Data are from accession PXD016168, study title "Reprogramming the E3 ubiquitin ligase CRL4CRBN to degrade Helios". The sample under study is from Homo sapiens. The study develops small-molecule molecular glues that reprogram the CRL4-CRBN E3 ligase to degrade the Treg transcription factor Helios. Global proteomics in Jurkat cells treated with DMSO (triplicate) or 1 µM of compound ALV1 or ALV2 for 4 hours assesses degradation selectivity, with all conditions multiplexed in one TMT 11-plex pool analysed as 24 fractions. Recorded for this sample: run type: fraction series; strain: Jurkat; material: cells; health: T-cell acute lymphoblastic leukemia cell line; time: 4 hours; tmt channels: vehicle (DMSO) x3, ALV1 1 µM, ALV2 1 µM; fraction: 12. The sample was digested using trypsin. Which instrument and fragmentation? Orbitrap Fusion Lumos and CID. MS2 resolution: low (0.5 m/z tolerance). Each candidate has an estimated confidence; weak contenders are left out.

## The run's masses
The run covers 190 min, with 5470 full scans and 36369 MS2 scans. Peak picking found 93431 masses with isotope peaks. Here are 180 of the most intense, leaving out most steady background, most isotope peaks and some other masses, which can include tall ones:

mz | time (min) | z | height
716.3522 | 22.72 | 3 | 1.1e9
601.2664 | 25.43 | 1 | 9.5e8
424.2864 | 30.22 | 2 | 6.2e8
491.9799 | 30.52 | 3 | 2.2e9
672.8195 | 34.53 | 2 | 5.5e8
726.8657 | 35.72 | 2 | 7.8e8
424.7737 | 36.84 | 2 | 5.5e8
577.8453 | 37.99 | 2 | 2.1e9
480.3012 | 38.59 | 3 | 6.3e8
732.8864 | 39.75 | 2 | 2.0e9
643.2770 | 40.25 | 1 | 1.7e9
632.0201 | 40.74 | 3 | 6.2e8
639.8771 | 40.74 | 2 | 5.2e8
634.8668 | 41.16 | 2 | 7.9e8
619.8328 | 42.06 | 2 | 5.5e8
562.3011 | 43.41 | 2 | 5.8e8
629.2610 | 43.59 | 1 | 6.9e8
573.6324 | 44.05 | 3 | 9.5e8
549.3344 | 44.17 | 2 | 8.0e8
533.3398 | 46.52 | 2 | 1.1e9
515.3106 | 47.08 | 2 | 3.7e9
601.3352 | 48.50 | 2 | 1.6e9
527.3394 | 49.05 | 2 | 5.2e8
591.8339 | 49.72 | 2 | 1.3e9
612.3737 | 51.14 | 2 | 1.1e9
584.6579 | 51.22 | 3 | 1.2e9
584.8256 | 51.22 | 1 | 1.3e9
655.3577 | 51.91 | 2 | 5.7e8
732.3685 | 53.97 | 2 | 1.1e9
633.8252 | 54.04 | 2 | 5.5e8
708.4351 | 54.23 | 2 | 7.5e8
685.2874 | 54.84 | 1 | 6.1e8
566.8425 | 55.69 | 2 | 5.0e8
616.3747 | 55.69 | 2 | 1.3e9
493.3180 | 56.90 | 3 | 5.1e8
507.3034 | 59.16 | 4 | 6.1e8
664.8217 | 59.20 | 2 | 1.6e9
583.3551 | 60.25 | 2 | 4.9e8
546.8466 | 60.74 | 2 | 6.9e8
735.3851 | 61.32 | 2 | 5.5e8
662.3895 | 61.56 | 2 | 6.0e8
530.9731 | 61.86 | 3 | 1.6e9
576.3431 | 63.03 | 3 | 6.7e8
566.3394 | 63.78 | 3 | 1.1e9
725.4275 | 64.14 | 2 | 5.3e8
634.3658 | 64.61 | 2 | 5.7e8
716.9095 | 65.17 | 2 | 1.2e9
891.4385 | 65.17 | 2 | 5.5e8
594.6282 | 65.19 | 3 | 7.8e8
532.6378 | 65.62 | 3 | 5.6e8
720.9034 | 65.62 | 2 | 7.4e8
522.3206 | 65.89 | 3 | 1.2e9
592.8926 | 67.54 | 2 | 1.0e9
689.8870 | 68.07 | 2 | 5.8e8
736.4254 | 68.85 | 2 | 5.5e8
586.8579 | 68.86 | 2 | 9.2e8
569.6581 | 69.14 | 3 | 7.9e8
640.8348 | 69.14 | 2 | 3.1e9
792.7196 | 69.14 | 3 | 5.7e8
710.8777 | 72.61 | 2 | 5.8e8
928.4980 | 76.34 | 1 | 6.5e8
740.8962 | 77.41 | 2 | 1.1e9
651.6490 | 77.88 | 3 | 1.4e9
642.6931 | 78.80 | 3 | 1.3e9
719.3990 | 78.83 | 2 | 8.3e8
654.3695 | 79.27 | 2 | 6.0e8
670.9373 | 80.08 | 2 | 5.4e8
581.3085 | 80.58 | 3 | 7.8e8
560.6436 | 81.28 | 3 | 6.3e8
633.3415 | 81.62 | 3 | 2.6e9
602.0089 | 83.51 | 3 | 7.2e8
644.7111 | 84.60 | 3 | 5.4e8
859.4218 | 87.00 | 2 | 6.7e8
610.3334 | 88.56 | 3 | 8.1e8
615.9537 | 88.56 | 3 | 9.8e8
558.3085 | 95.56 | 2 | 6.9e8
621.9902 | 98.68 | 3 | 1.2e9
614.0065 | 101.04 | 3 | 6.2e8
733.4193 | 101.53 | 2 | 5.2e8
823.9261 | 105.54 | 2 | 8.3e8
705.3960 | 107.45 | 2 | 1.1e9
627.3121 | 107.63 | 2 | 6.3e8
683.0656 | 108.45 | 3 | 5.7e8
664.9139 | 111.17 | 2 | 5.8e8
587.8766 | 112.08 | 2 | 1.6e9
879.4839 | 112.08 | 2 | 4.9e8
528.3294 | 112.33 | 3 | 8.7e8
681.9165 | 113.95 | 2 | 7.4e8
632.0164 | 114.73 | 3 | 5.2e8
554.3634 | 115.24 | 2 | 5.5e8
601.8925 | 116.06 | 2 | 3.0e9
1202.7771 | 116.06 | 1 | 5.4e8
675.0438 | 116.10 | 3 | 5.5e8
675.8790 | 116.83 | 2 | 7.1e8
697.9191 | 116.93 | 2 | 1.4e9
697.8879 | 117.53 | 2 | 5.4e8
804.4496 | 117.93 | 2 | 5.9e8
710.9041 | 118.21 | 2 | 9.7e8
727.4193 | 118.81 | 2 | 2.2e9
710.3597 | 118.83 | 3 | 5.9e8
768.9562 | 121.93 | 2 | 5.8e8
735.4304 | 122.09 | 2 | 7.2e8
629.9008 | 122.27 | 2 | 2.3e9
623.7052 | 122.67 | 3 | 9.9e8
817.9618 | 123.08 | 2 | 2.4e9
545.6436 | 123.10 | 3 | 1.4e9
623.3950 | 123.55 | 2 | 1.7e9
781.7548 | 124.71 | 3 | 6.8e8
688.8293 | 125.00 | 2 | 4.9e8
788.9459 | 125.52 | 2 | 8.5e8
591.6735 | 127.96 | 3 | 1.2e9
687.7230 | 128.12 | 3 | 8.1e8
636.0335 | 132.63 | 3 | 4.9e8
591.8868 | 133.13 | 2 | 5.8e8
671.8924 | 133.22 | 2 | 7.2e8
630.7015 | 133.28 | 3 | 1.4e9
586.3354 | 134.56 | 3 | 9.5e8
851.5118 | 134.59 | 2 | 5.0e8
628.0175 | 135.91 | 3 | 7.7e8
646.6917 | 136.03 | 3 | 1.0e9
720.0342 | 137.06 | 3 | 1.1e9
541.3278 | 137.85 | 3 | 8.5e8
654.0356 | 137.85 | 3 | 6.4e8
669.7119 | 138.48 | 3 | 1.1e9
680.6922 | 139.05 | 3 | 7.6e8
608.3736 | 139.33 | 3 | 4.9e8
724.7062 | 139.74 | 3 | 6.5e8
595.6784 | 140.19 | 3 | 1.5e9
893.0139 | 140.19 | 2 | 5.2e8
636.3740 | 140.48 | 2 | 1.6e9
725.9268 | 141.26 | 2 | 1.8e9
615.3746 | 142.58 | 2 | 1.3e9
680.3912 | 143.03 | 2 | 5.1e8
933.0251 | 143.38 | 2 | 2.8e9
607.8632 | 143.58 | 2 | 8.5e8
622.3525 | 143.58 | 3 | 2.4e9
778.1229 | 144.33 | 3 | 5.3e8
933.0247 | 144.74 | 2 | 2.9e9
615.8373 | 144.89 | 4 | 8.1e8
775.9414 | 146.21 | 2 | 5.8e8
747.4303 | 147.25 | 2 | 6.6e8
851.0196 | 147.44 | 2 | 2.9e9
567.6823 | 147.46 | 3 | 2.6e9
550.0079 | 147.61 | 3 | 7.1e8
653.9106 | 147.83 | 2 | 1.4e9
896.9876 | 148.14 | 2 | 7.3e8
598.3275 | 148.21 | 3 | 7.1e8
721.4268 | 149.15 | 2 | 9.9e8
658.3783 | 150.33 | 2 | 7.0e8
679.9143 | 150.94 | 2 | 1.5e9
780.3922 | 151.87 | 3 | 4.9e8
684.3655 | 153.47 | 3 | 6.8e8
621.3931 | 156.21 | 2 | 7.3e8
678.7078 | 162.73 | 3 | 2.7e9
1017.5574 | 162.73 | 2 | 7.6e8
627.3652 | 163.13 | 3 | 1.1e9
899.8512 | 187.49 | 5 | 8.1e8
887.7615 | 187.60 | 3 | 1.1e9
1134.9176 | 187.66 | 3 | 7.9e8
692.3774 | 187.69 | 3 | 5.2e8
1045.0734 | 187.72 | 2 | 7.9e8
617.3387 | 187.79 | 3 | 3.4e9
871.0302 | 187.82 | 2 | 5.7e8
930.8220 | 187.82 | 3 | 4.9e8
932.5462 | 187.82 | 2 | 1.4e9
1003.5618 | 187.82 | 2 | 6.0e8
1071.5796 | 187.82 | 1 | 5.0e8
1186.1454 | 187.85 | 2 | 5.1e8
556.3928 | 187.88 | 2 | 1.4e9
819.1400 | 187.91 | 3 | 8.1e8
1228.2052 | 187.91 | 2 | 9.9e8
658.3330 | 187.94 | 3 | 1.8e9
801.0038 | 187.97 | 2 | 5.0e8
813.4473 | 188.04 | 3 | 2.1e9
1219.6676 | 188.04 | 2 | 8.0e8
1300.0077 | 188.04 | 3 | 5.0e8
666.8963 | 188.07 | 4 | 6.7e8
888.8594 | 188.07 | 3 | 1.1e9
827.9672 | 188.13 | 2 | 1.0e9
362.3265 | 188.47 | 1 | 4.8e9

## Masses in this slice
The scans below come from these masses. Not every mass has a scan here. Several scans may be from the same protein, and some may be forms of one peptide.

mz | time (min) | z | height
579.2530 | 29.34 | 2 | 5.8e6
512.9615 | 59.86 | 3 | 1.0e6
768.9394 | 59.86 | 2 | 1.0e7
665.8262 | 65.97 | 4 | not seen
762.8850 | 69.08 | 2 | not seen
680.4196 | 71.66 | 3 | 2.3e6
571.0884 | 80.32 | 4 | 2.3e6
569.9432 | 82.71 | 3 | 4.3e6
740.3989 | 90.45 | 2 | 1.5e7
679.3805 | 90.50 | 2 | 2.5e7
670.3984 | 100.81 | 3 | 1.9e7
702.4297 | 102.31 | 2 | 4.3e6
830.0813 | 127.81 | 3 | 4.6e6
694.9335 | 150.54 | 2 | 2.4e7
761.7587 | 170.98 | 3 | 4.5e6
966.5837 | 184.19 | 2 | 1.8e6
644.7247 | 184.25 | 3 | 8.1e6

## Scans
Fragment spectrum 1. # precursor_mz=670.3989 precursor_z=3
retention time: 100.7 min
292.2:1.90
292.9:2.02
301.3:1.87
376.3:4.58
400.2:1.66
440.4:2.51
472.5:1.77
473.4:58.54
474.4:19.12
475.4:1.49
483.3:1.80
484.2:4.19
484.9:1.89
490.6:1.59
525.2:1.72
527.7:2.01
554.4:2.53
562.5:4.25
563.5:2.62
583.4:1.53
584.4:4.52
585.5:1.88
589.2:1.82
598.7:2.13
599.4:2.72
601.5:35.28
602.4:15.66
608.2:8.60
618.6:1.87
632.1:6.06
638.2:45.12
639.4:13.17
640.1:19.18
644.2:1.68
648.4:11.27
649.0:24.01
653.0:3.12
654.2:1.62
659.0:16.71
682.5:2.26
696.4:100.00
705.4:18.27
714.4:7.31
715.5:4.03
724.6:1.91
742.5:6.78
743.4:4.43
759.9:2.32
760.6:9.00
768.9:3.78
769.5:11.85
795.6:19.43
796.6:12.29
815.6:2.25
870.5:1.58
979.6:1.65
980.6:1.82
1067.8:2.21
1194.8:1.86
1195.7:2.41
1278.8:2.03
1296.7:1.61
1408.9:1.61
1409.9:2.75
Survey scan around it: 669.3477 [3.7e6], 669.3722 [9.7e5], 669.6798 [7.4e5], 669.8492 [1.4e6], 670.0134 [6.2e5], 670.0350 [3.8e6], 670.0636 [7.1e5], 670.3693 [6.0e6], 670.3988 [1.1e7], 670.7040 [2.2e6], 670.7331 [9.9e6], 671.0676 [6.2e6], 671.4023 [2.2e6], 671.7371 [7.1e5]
Matched peaks:
696.4,b(12)-H2O++ or y(4)-H2O+
473.4,y(2)+
601.5,y(3)+
795.6,b(6)+
474.4,y(2)+ iso1
602.4,y(3)+ iso1
639.4,b(11)-H2O++ or a(5)+
796.6,b(6)+ iso1
648.4,b(11)++
608.2,y(9)++
714.4,y(4)+
376.3,y(1)+
584.4,y(3)-NH3+
715.5,y(4)+ iso1
554.4,b(4)+
440.4,b(2)+
759.9,b(13)-H2O++
815.6,y(5)+
1278.8,b(11)-NH3+
585.5,y(3)-NH3+ iso1
1194.8,b(10)+
979.6,b(8)+
1408.9,b(12)+
Suggested sequence: [TMT6plex]-PLGGIQPSSQTIQPK[TMT6plex]
Probability correct: 99%
Source protein: Cyclin-dependent kinase 13 (CDK13, Q14004)

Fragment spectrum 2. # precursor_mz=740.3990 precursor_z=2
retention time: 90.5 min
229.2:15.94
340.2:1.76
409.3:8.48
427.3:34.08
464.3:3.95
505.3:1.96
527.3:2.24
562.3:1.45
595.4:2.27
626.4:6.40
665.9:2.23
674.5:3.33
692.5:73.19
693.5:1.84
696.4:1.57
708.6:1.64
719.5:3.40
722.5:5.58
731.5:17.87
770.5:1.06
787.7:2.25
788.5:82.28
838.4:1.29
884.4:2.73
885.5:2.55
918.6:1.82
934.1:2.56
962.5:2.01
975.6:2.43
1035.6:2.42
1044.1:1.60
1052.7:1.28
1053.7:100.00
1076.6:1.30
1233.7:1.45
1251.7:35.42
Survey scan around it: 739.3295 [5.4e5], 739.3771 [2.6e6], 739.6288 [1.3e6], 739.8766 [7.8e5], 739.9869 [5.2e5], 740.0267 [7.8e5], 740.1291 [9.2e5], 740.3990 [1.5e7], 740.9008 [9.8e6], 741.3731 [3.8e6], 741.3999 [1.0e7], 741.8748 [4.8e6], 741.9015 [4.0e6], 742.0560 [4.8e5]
Matched peaks:
1053.7,b(9)+
788.5,b(6)+
692.5,y(7)+
1251.7,b(11)+
427.3,y(4)+
731.5,precursor-H2O++
229.2,y(2)+
409.3,y(4)-H2O+
674.5,y(7)-H2O+
885.5,b(7)+
975.6,y(10)+
1035.6,b(9)-H2O+
595.4,y(6)+
505.3,b(3)+
693.5,y(7)+ iso1
1233.7,b(11)-H2O+
562.3,b(4)+
770.5,b(6)-H2O+
Suggested sequence: [TMT6plex]-SSTGPEPPAPTPL
Probability correct: 99%
Source protein: Serine/arginine repetitive matrix protein 2 (SRRM2, Q9UQ35)

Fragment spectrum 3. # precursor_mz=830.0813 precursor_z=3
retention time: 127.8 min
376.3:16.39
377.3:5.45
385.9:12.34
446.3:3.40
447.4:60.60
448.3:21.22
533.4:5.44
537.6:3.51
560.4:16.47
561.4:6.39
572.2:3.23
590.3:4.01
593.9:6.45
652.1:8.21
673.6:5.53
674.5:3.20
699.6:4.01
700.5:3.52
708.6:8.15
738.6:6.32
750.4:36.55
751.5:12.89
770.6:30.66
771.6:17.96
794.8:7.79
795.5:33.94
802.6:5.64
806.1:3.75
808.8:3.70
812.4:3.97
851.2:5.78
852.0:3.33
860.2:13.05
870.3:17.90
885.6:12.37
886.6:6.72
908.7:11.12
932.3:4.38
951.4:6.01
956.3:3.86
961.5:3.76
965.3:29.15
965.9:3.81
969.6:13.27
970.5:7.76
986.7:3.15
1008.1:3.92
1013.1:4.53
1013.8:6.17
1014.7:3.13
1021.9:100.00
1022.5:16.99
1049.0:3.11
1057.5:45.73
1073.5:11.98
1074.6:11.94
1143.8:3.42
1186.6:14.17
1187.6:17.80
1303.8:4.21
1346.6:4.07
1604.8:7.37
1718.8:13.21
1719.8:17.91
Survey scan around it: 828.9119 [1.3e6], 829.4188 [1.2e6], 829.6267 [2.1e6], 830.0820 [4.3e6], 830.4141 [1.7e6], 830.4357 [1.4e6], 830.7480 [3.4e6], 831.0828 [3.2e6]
Matched peaks:
1021.9,b(15)++
447.4,y(2)+
750.4,b(4)+
770.6,y(5)+
965.3,b(14)++
448.3,y(2)+ iso1
771.6,y(5)+ iso1
870.3,y(13)++
560.4,y(3)+
376.3,y(1)+
1186.6,b(8)+
1718.8,b(12)+
860.2,b(12)++
751.5,b(4)+ iso1
885.6,y(6)+
385.9,y(5)++
1073.5,b(7)+
908.7,b(13)++
652.1,y(9)++
708.6,y(10)++
886.6,y(6)+ iso1
593.9,b(8)++
561.4,y(3)+ iso1
802.6,b(11)++
673.6,y(4)+
377.3,y(1)+ iso1
1346.6,b(9)+
590.3,b(3)+
699.6,y(10)-H2O++
674.5,y(4)+ iso1
Suggested sequence: [TMT6plex]-AC[Carbamidomethyl]EC[Carbamidomethyl]PPELC[Carbamidomethyl]EQDPLIAK[TMT6plex]
Probability correct: 99%
Source protein: 1-phosphatidylinositol 4,5-bisphosphate phosphodiesterase beta-2 (PLCB2, Q00722)

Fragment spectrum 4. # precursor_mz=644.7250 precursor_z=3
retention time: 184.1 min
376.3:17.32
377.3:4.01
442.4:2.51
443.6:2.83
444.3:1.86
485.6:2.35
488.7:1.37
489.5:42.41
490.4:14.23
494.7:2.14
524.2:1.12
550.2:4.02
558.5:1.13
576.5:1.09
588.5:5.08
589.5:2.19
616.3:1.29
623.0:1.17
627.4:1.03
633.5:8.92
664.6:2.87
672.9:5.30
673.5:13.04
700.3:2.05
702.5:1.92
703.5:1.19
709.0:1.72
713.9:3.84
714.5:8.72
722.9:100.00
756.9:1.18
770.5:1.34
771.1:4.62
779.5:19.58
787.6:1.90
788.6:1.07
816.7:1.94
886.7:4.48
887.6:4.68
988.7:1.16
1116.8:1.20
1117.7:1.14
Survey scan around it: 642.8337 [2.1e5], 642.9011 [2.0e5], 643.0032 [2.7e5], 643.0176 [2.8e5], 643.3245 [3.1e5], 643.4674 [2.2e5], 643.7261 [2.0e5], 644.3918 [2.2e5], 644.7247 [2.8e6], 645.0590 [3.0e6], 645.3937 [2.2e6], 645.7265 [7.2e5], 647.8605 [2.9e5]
Matched peaks:
722.9,b(11)++
489.5,y(2)+
376.3,y(1)+
490.4,y(2)+ iso1
672.9,b(10)++
588.5,y(3)+
886.7,b(6)+
377.3,y(1)+ iso1
442.4,b(2)+
485.6,b(7)-H2O++
589.5,y(3)+ iso1
494.7,b(7)++
1116.8,b(8)+
Suggested sequence: [TMT6plex]-VIPTFVTENNVIK[TMT6plex]
Probability correct: 99%
Source protein: Centriolar coiled-coil protein of 110 kDa (CCP110, O43303)

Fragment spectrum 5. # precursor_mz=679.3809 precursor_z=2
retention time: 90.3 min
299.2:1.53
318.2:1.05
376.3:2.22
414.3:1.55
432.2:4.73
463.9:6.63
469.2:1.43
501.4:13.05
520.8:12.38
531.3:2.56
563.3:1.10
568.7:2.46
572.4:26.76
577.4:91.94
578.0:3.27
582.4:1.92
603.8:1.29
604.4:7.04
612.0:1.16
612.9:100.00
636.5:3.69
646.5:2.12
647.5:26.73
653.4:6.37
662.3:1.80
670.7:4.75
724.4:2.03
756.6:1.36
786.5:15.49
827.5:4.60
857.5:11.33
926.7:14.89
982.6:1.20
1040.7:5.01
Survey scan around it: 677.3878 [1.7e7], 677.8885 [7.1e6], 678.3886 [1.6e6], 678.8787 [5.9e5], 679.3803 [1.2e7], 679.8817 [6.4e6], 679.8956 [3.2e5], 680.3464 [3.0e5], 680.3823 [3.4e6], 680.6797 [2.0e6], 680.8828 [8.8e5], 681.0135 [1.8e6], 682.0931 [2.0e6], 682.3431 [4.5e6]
Matched peaks:
572.4,b(4)+
786.5,y(8)+
926.7,b(8)+
501.4,b(3)+
857.5,y(9)+
1040.7,b(9)+
432.2,y(4)+
827.5,b(7)+
531.3,y(5)+
756.6,b(6)+
Suggested sequence: [TMT6plex]-TAVAPSAVNLAD
Probability correct: 99%
Source protein: Serine/arginine repetitive matrix protein 2 (SRRM2, Q9UQ35)

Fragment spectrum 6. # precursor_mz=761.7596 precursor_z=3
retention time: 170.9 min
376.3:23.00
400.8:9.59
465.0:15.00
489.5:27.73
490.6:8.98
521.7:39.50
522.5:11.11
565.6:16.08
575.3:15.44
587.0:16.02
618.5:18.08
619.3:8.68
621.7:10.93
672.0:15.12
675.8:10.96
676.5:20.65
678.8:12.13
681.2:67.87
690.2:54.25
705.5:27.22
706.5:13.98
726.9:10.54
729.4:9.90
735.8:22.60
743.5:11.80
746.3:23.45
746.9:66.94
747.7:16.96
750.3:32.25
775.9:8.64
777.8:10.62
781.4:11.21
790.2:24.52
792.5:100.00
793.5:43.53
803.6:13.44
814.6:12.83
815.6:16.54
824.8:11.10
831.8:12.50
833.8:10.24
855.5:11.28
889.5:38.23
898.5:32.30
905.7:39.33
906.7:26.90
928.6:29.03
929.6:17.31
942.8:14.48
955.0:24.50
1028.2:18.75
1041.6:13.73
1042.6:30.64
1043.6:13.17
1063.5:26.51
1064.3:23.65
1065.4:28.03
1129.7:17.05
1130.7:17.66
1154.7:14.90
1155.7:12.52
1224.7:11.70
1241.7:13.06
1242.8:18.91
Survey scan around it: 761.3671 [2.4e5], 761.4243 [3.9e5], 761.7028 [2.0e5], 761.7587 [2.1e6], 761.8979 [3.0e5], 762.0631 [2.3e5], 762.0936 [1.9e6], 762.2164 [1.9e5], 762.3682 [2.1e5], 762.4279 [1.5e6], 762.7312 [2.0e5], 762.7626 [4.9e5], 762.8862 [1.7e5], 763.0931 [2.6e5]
Matched peaks:
792.5,y(5)+
690.2,b(11)++
793.5,y(5)+ iso1
521.7,b(8)++
905.7,y(6)+
1042.6,y(7)+
928.6,b(7)+
489.5,y(2)+
705.5,y(4)+
906.7,y(6)+ iso1
790.2,b(13)++
376.3,y(1)+
1242.8,y(9)+
618.5,y(3)+
929.6,b(7)+ iso1
1129.7,y(8)+
565.6,y(8)++
575.3,b(3)+
1154.7,b(9)+
706.5,y(4)+ iso1
1041.6,b(8)+
1043.6,y(7)+ iso1
1241.7,b(10)+
1155.7,b(9)+ iso1
678.8,y(10)++
743.5,b(5)+
1224.7,y(9)-H2O+ or b(10)-NH3+
621.7,b(10)++ or y(9)++
833.8,b(14)++
490.6,y(2)+ iso1
619.3,y(3)+ iso1
Suggested sequence: [TMT6plex]-SEEPAGQILSHLSSELK[TMT6plex]
Probability correct: 99%
Source protein: Serine/arginine repetitive matrix protein 2 (SRRM2, Q9UQ35)

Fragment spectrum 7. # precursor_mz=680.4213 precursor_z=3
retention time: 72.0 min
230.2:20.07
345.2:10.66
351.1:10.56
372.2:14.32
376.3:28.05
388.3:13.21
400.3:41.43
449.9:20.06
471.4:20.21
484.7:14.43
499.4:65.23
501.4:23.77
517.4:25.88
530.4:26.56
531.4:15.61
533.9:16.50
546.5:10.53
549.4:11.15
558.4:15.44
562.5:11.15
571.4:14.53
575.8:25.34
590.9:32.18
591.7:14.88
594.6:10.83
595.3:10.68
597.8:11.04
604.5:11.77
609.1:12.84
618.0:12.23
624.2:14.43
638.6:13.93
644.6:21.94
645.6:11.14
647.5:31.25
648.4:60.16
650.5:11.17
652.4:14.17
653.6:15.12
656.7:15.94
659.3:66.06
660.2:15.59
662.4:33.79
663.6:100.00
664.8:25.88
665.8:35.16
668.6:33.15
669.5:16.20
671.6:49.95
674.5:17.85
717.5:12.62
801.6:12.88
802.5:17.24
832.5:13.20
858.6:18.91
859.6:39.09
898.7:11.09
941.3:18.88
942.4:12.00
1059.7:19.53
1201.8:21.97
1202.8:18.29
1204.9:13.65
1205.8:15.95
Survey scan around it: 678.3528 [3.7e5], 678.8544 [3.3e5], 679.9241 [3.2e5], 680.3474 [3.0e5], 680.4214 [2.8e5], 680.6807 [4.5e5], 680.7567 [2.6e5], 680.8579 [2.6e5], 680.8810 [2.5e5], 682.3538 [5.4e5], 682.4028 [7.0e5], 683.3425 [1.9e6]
Matched peaks:
663.6,y(4)+
859.6,y(6)+
590.9,b(8)++
376.3,y(1)+
664.8,y(4)+ iso1
449.9,b(4)++ or y(7)-H2O++
674.5,precursor-H2O+++
533.9,b(6)++
571.4,y(10)++
832.5,b(13)++
717.5,b(11)++
562.5,b(7)++ or y(10)-H2O++
898.7,b(4)+
351.1,b(2)++
Suggested sequence: [TMT6plex]-K[TMT6plex]LPTPAGGPVGTEK[TMT6plex]
Probability correct: 99%
Source protein: Methylcytosine dioxygenase TET3 (TET3, O43151)

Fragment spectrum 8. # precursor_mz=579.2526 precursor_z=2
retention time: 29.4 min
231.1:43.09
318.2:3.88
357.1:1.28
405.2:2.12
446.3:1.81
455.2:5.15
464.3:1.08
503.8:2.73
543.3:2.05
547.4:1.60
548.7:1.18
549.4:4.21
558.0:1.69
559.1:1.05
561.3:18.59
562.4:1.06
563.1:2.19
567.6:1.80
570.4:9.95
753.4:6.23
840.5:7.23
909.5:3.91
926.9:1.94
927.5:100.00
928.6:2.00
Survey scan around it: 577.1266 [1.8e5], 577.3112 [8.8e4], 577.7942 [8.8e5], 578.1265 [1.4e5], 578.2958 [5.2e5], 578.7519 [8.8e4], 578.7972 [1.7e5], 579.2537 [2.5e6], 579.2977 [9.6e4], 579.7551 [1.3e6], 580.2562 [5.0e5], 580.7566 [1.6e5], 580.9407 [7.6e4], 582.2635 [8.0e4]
Matched peaks:
927.5,b(6)+
231.1,y(2)+
570.4,precursor-H2O++
840.5,b(5)+
753.4,b(4)+
909.5,b(6)-H2O+
318.2,y(3)+
405.2,y(4)+
928.6,b(6)+ iso1
Suggested sequence: [TMT6plex]-SC[Carbamidomethyl]FESSPD
Probability correct: 65%
Source protein: Serine/arginine repetitive matrix protein 2 (SRRM2, Q9UQ35), if the peptide is right

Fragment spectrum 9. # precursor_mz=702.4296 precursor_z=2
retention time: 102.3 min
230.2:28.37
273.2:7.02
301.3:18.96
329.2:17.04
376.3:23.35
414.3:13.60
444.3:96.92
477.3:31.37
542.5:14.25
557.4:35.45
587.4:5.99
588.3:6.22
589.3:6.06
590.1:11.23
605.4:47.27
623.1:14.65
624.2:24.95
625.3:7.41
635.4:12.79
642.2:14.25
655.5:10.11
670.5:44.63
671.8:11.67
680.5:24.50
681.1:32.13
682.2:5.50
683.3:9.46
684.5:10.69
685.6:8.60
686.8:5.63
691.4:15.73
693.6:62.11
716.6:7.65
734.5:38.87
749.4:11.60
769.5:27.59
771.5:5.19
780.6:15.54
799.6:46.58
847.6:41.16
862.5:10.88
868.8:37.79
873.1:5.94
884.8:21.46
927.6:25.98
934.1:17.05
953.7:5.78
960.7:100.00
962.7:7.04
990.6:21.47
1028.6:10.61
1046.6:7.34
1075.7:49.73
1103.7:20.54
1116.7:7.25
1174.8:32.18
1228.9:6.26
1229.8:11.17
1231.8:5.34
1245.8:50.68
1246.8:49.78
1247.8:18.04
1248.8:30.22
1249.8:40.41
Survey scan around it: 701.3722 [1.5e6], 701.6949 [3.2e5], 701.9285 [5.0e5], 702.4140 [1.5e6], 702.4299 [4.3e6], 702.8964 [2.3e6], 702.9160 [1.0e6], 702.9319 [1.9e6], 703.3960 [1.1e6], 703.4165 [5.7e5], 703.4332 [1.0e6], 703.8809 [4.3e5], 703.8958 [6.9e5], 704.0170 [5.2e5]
Matched peaks:
960.7,y(6)+
444.3,b(2)+
693.6,precursor-H2O++
1075.7,y(7)+
605.4,y(3)+
799.6,b(5)+
670.5,b(4)+
847.6,y(5)+
734.5,y(4)+
557.4,b(3)+
477.3,y(2)+
927.6,b(6)+
376.3,y(1)+
301.3,a(1)+
329.2,b(1)+
1028.6,b(7)+
716.6,y(4)-H2O+
588.3,y(3)-NH3+
587.4,y(3)-H2O+
771.5,a(5)+
Suggested sequence: [TMT6plex]-VDLLEQTK[TMT6plex]
Probability correct: 99%
Source protein: Coiled-coil domain-containing protein 18 (CCDC18, Q5T9S5)

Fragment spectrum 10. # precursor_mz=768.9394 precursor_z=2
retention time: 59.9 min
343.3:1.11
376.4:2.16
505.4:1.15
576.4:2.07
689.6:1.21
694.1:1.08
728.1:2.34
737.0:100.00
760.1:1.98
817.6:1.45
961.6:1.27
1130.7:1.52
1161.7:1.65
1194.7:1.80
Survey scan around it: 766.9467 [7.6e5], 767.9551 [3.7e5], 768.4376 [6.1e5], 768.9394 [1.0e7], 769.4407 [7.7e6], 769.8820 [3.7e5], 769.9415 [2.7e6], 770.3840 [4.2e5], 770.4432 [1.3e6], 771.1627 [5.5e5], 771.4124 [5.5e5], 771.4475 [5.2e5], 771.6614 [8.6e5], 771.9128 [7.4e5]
Matched peaks:
376.4,y(1)+
576.4,y(3)+
1161.7,b(8)+
961.6,b(6)+
505.4,y(2)+
343.3,b(1)+
Suggested sequence: [TMT6plex]-LTM[Oxidation]EQIAEK[TMT6plex]
Probability correct: 90%
Source protein: DNA-directed RNA polymerase II subunit RPB1 (POLR2A, P24928)

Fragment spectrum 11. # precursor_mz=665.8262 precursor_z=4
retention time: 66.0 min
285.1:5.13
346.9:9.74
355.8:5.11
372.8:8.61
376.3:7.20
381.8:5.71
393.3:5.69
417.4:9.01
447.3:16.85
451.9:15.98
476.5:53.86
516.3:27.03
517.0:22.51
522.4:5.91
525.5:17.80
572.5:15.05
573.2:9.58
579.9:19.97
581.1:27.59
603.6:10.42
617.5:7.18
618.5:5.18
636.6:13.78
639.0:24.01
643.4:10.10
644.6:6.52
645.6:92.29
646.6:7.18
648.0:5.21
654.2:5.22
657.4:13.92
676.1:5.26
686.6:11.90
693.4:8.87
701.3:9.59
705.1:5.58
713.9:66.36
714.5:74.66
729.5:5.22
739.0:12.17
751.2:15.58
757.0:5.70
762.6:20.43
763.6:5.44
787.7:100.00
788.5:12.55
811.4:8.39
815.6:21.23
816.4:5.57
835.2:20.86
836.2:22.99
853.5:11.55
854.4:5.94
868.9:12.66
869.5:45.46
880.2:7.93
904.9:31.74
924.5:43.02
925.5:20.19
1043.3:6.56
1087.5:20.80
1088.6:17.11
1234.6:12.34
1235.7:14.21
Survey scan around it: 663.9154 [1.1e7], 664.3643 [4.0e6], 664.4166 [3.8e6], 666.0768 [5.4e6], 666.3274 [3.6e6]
Matched peaks:
787.7,y(11)++
645.6,y(9)++
713.9,y(10)++ or y(16)+++
476.5,y(10)+++
924.5,b(6)+
904.9,y(13)++
581.1,y(8)++
516.3,y(7)++
815.6,b(11)++
1087.5,b(7)+
762.6,b(17)+++
925.5,b(6)+ iso1
579.9,y(12)+++
525.5,y(11)+++
1088.6,b(7)+ iso1
447.3,y(2)+
451.9,y(6)++
636.6,b(3)+ or y(9)-H2O++
868.9,y(12)++
1234.6,b(8)+
739.0,b(16)+++
686.6,b(9)++
853.5,b(5)+
603.6,y(13)+++
701.3,b(15)+++
693.4,b(4)+
880.2,b(12)++
376.3,y(1)+
617.5,y(4)+
854.4,b(5)+ iso1
522.4,b(2)+
393.3,b(1)+
705.1,y(10)-H2O++
729.5,y(5)-NH3+
Suggested sequence: [TMT6plex]-YENGC[Carbamidomethyl]AYFHEEEREGLAK[TMT6plex]
Probability correct: 99%
Source protein: Pyridoxal-dependent decarboxylase domain-containing protein 1 (PDXDC1, Q6P996) (or a close relative)

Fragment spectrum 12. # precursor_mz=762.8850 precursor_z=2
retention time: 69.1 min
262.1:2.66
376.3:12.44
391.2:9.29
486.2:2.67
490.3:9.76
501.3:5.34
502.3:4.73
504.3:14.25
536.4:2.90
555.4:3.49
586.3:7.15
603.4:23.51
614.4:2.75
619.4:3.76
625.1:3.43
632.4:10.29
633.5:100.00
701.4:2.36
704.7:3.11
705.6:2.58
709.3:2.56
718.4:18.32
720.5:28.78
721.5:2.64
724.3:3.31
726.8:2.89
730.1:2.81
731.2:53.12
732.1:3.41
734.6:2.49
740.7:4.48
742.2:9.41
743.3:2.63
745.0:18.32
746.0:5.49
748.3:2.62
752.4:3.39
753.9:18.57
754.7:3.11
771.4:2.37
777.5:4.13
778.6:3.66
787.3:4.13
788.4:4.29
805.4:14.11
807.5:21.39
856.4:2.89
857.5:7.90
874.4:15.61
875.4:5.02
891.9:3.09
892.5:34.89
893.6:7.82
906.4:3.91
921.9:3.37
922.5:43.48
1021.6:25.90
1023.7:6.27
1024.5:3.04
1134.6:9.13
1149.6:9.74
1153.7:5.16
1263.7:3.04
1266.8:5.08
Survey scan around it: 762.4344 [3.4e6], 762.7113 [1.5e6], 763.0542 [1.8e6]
Matched peaks:
633.5,y(3)+
922.5,y(6)+
892.5,b(8)+
720.5,y(4)+
1021.6,y(7)+
603.4,b(5)+
807.5,y(5)+
753.9,precursor-H2O++
718.4,b(6)+
874.4,b(8)-H2O+
504.3,b(4)+
805.4,b(7)+
376.3,y(1)+
632.4,y(9)++
1149.6,b(10)+
391.2,b(3)+
1134.6,y(8)+
893.6,b(8)+ iso1
586.3,b(5)-NH3+
788.4,b(7)-NH3+
787.3,b(7)-H2O+
777.5,a(7)+
1263.7,y(9)+
536.4,y(2)+
486.2,b(4)-H2O+
262.1,b(2)+
721.5,y(4)+ iso1
701.4,b(6)-NH3+
Suggested sequence: NFELVDSSPC[Carbamidomethyl]K[TMT6plex]
Probability correct: 99%
Source protein: Serine/threonine-protein kinase greatwall (MASTL, Q96GX5)

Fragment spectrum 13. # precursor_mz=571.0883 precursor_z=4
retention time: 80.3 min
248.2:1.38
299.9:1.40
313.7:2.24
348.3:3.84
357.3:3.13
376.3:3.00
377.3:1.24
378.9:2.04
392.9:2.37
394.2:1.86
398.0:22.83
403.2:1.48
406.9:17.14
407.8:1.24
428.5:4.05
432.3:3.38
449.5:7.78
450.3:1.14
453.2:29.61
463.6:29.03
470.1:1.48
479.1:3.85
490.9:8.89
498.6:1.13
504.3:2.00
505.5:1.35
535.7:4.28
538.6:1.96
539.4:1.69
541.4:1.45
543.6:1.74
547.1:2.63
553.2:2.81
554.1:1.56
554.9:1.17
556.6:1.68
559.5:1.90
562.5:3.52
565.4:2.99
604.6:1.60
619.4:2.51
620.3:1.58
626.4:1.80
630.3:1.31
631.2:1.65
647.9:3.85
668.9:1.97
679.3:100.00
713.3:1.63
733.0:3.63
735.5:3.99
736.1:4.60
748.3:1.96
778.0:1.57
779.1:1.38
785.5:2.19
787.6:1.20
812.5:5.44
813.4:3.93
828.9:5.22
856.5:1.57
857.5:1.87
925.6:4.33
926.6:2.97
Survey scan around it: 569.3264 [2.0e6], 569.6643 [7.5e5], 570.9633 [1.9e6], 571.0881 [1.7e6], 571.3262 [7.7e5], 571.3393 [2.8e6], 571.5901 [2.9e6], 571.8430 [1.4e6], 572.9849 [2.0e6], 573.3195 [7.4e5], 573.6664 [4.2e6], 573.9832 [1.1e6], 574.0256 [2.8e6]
Matched peaks:
679.3,y(8)++
453.2,y(8)+++
463.6,b(6)++
398.0,b(5)-H2O++
406.9,b(5)++
490.9,y(9)+++
812.5,b(5)+
925.6,b(6)+
735.5,y(9)++
357.3,b(4)++
376.3,y(1)+
926.6,b(6)+ iso1
313.7,b(3)++
Suggested sequence: [TMT6plex]-HC[Carbamidomethyl]VSVIPDK[TMT6plex]PSLNK[TMT6plex]
Probability correct: 99%
Source protein: Centriolar coiled-coil protein of 110 kDa (CCP110, O43303)

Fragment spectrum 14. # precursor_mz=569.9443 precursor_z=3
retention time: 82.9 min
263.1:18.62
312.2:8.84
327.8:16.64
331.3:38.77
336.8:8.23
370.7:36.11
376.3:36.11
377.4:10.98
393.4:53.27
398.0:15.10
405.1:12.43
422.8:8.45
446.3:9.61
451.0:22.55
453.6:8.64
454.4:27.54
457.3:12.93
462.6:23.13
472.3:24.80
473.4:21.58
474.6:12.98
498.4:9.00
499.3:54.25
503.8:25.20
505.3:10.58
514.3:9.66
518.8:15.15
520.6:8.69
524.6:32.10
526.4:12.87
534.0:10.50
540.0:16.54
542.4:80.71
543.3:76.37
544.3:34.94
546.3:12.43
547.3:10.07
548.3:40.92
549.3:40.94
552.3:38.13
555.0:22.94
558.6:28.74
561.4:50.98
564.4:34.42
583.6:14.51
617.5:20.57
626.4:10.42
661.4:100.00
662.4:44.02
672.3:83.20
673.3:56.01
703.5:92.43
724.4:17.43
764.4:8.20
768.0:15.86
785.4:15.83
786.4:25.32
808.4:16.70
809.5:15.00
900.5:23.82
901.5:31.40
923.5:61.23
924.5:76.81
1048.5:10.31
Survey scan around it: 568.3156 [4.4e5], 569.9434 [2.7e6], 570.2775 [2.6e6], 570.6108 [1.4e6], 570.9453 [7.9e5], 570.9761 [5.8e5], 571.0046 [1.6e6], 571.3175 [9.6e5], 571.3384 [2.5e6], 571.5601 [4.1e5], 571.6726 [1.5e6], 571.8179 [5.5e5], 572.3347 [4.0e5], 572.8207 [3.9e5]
Matched peaks:
661.4,b(4)+
672.3,y(5)+
543.3,y(4)+
923.5,b(6)+
393.4,y(6)++
662.4,b(4)+ iso1
548.3,b(3)+
544.3,y(4)+ iso1
524.6,y(8)++
472.3,y(3)+
900.5,y(7)+
462.6,b(6)++
451.0,y(7)++
808.4,b(5)+
785.4,y(6)+
518.8,b(7)++
583.6,b(8)++
312.2,y(2)+
336.8,y(5)++
Suggested sequence: [TMT6plex]-ASC[Carbamidomethyl]LFDIEAC[Carbamidomethyl]HR
Probability correct: 99%
Source protein: PDZ domain-containing protein 8 (PDZD8, Q8NEN9)

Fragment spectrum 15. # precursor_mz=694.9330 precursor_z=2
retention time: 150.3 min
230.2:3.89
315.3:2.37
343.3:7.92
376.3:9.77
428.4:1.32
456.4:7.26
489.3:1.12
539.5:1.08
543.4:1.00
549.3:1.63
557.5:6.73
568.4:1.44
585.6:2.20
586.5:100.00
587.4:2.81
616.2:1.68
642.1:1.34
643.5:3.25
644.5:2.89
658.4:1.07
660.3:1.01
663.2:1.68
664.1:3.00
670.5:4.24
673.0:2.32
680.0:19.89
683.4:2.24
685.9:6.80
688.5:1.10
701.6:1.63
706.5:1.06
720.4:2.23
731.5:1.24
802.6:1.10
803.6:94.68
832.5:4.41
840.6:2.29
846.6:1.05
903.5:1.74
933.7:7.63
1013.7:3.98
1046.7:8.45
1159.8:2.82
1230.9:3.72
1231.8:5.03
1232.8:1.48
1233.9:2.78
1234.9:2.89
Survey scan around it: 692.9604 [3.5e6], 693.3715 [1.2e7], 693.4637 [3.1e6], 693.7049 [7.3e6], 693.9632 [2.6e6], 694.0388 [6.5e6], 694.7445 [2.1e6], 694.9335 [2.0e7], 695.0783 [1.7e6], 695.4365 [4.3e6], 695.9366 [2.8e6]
Matched peaks:
586.5,y(3)+
803.6,b(5)+
376.3,y(1)+
1046.7,y(7)+
343.3,b(1)+
933.7,y(6)+
456.4,b(2)+
685.9,precursor-H2O++
557.5,b(3)+
832.5,y(5)+
670.5,b(4)-H2O+
1013.7,b(7)+
587.4,y(3)+ iso1
315.3,a(1)+
428.4,a(2)+
688.5,b(4)+
539.5,b(3)-H2O+
Suggested sequence: [TMT6plex]-LLTMDPIK[TMT6plex]
Probability correct: 99%
Source protein: Cyclin-dependent kinase 8 (CDK8, P49336)

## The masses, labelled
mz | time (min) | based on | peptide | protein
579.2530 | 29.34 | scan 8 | [TMT6plex]-SC[Carbamidomethyl]FESSPD (uncertain) | SRRM2, if the peptide is right
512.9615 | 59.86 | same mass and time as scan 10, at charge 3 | [TMT6plex]-LTM[Oxidation]EQIAEK[TMT6plex] | POLR2A
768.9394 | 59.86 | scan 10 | [TMT6plex]-LTM[Oxidation]EQIAEK[TMT6plex] | POLR2A
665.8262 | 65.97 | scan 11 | [TMT6plex]-YENGC[Carbamidomethyl]AYFHEEEREGLAK[TMT6plex] | PDXDC1 (or a close relative)
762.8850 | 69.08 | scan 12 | NFELVDSSPC[Carbamidomethyl]K[TMT6plex] | MASTL
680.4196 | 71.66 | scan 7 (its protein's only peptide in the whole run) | [TMT6plex]-K[TMT6plex]LPTPAGGPVGTEK[TMT6plex] | TET3 (rests on one peptide)
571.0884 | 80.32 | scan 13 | [TMT6plex]-HC[Carbamidomethyl]VSVIPDK[TMT6plex]PSLNK[TMT6plex] | CCP110
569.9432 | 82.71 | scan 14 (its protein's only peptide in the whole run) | [TMT6plex]-ASC[Carbamidomethyl]LFDIEAC[Carbamidomethyl]HR | PDZD8 (rests on one peptide)
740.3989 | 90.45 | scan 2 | [TMT6plex]-SSTGPEPPAPTPL | SRRM2
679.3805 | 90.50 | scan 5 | [TMT6plex]-TAVAPSAVNLAD | SRRM2
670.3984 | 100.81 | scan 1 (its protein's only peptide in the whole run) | [TMT6plex]-PLGGIQPSSQTIQPK[TMT6plex] | CDK13 (rests on one peptide)
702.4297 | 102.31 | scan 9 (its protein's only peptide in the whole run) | [TMT6plex]-VDLLEQTK[TMT6plex] | CCDC18 (rests on one peptide)
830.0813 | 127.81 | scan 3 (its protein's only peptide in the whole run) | [TMT6plex]-AC[Carbamidomethyl]EC[Carbamidomethyl]PPELC[Carbamidomethyl]EQDPLIAK[TMT6plex] | PLCB2 (rests on one peptide)
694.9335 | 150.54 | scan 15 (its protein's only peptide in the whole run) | [TMT6plex]-LLTMDPIK[TMT6plex] | CDK8 (rests on one peptide)
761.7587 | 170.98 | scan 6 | [TMT6plex]-SEEPAGQILSHLSSELK[TMT6plex] | SRRM2
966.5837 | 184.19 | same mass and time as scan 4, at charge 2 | [TMT6plex]-VIPTFVTENNVIK[TMT6plex] | CCP110
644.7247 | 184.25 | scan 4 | [TMT6plex]-VIPTFVTENNVIK[TMT6plex] | CCP110

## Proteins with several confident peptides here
- Scans 2, 5 and 6: 3 peptides of Serine/arginine repetitive matrix protein 2 (SRRM2, Q9UQ35). These scans cover residues 357-369, 1245-1261 and 2275-2286 of its 2752 residues. Scan 8 may belong here too.
- Scans 4 and 13: 2 peptides of Centriolar coiled-coil protein of 110 kDa (CCP110, O43303). These scans cover residues 284-297 and 343-355 of its 1012 residues.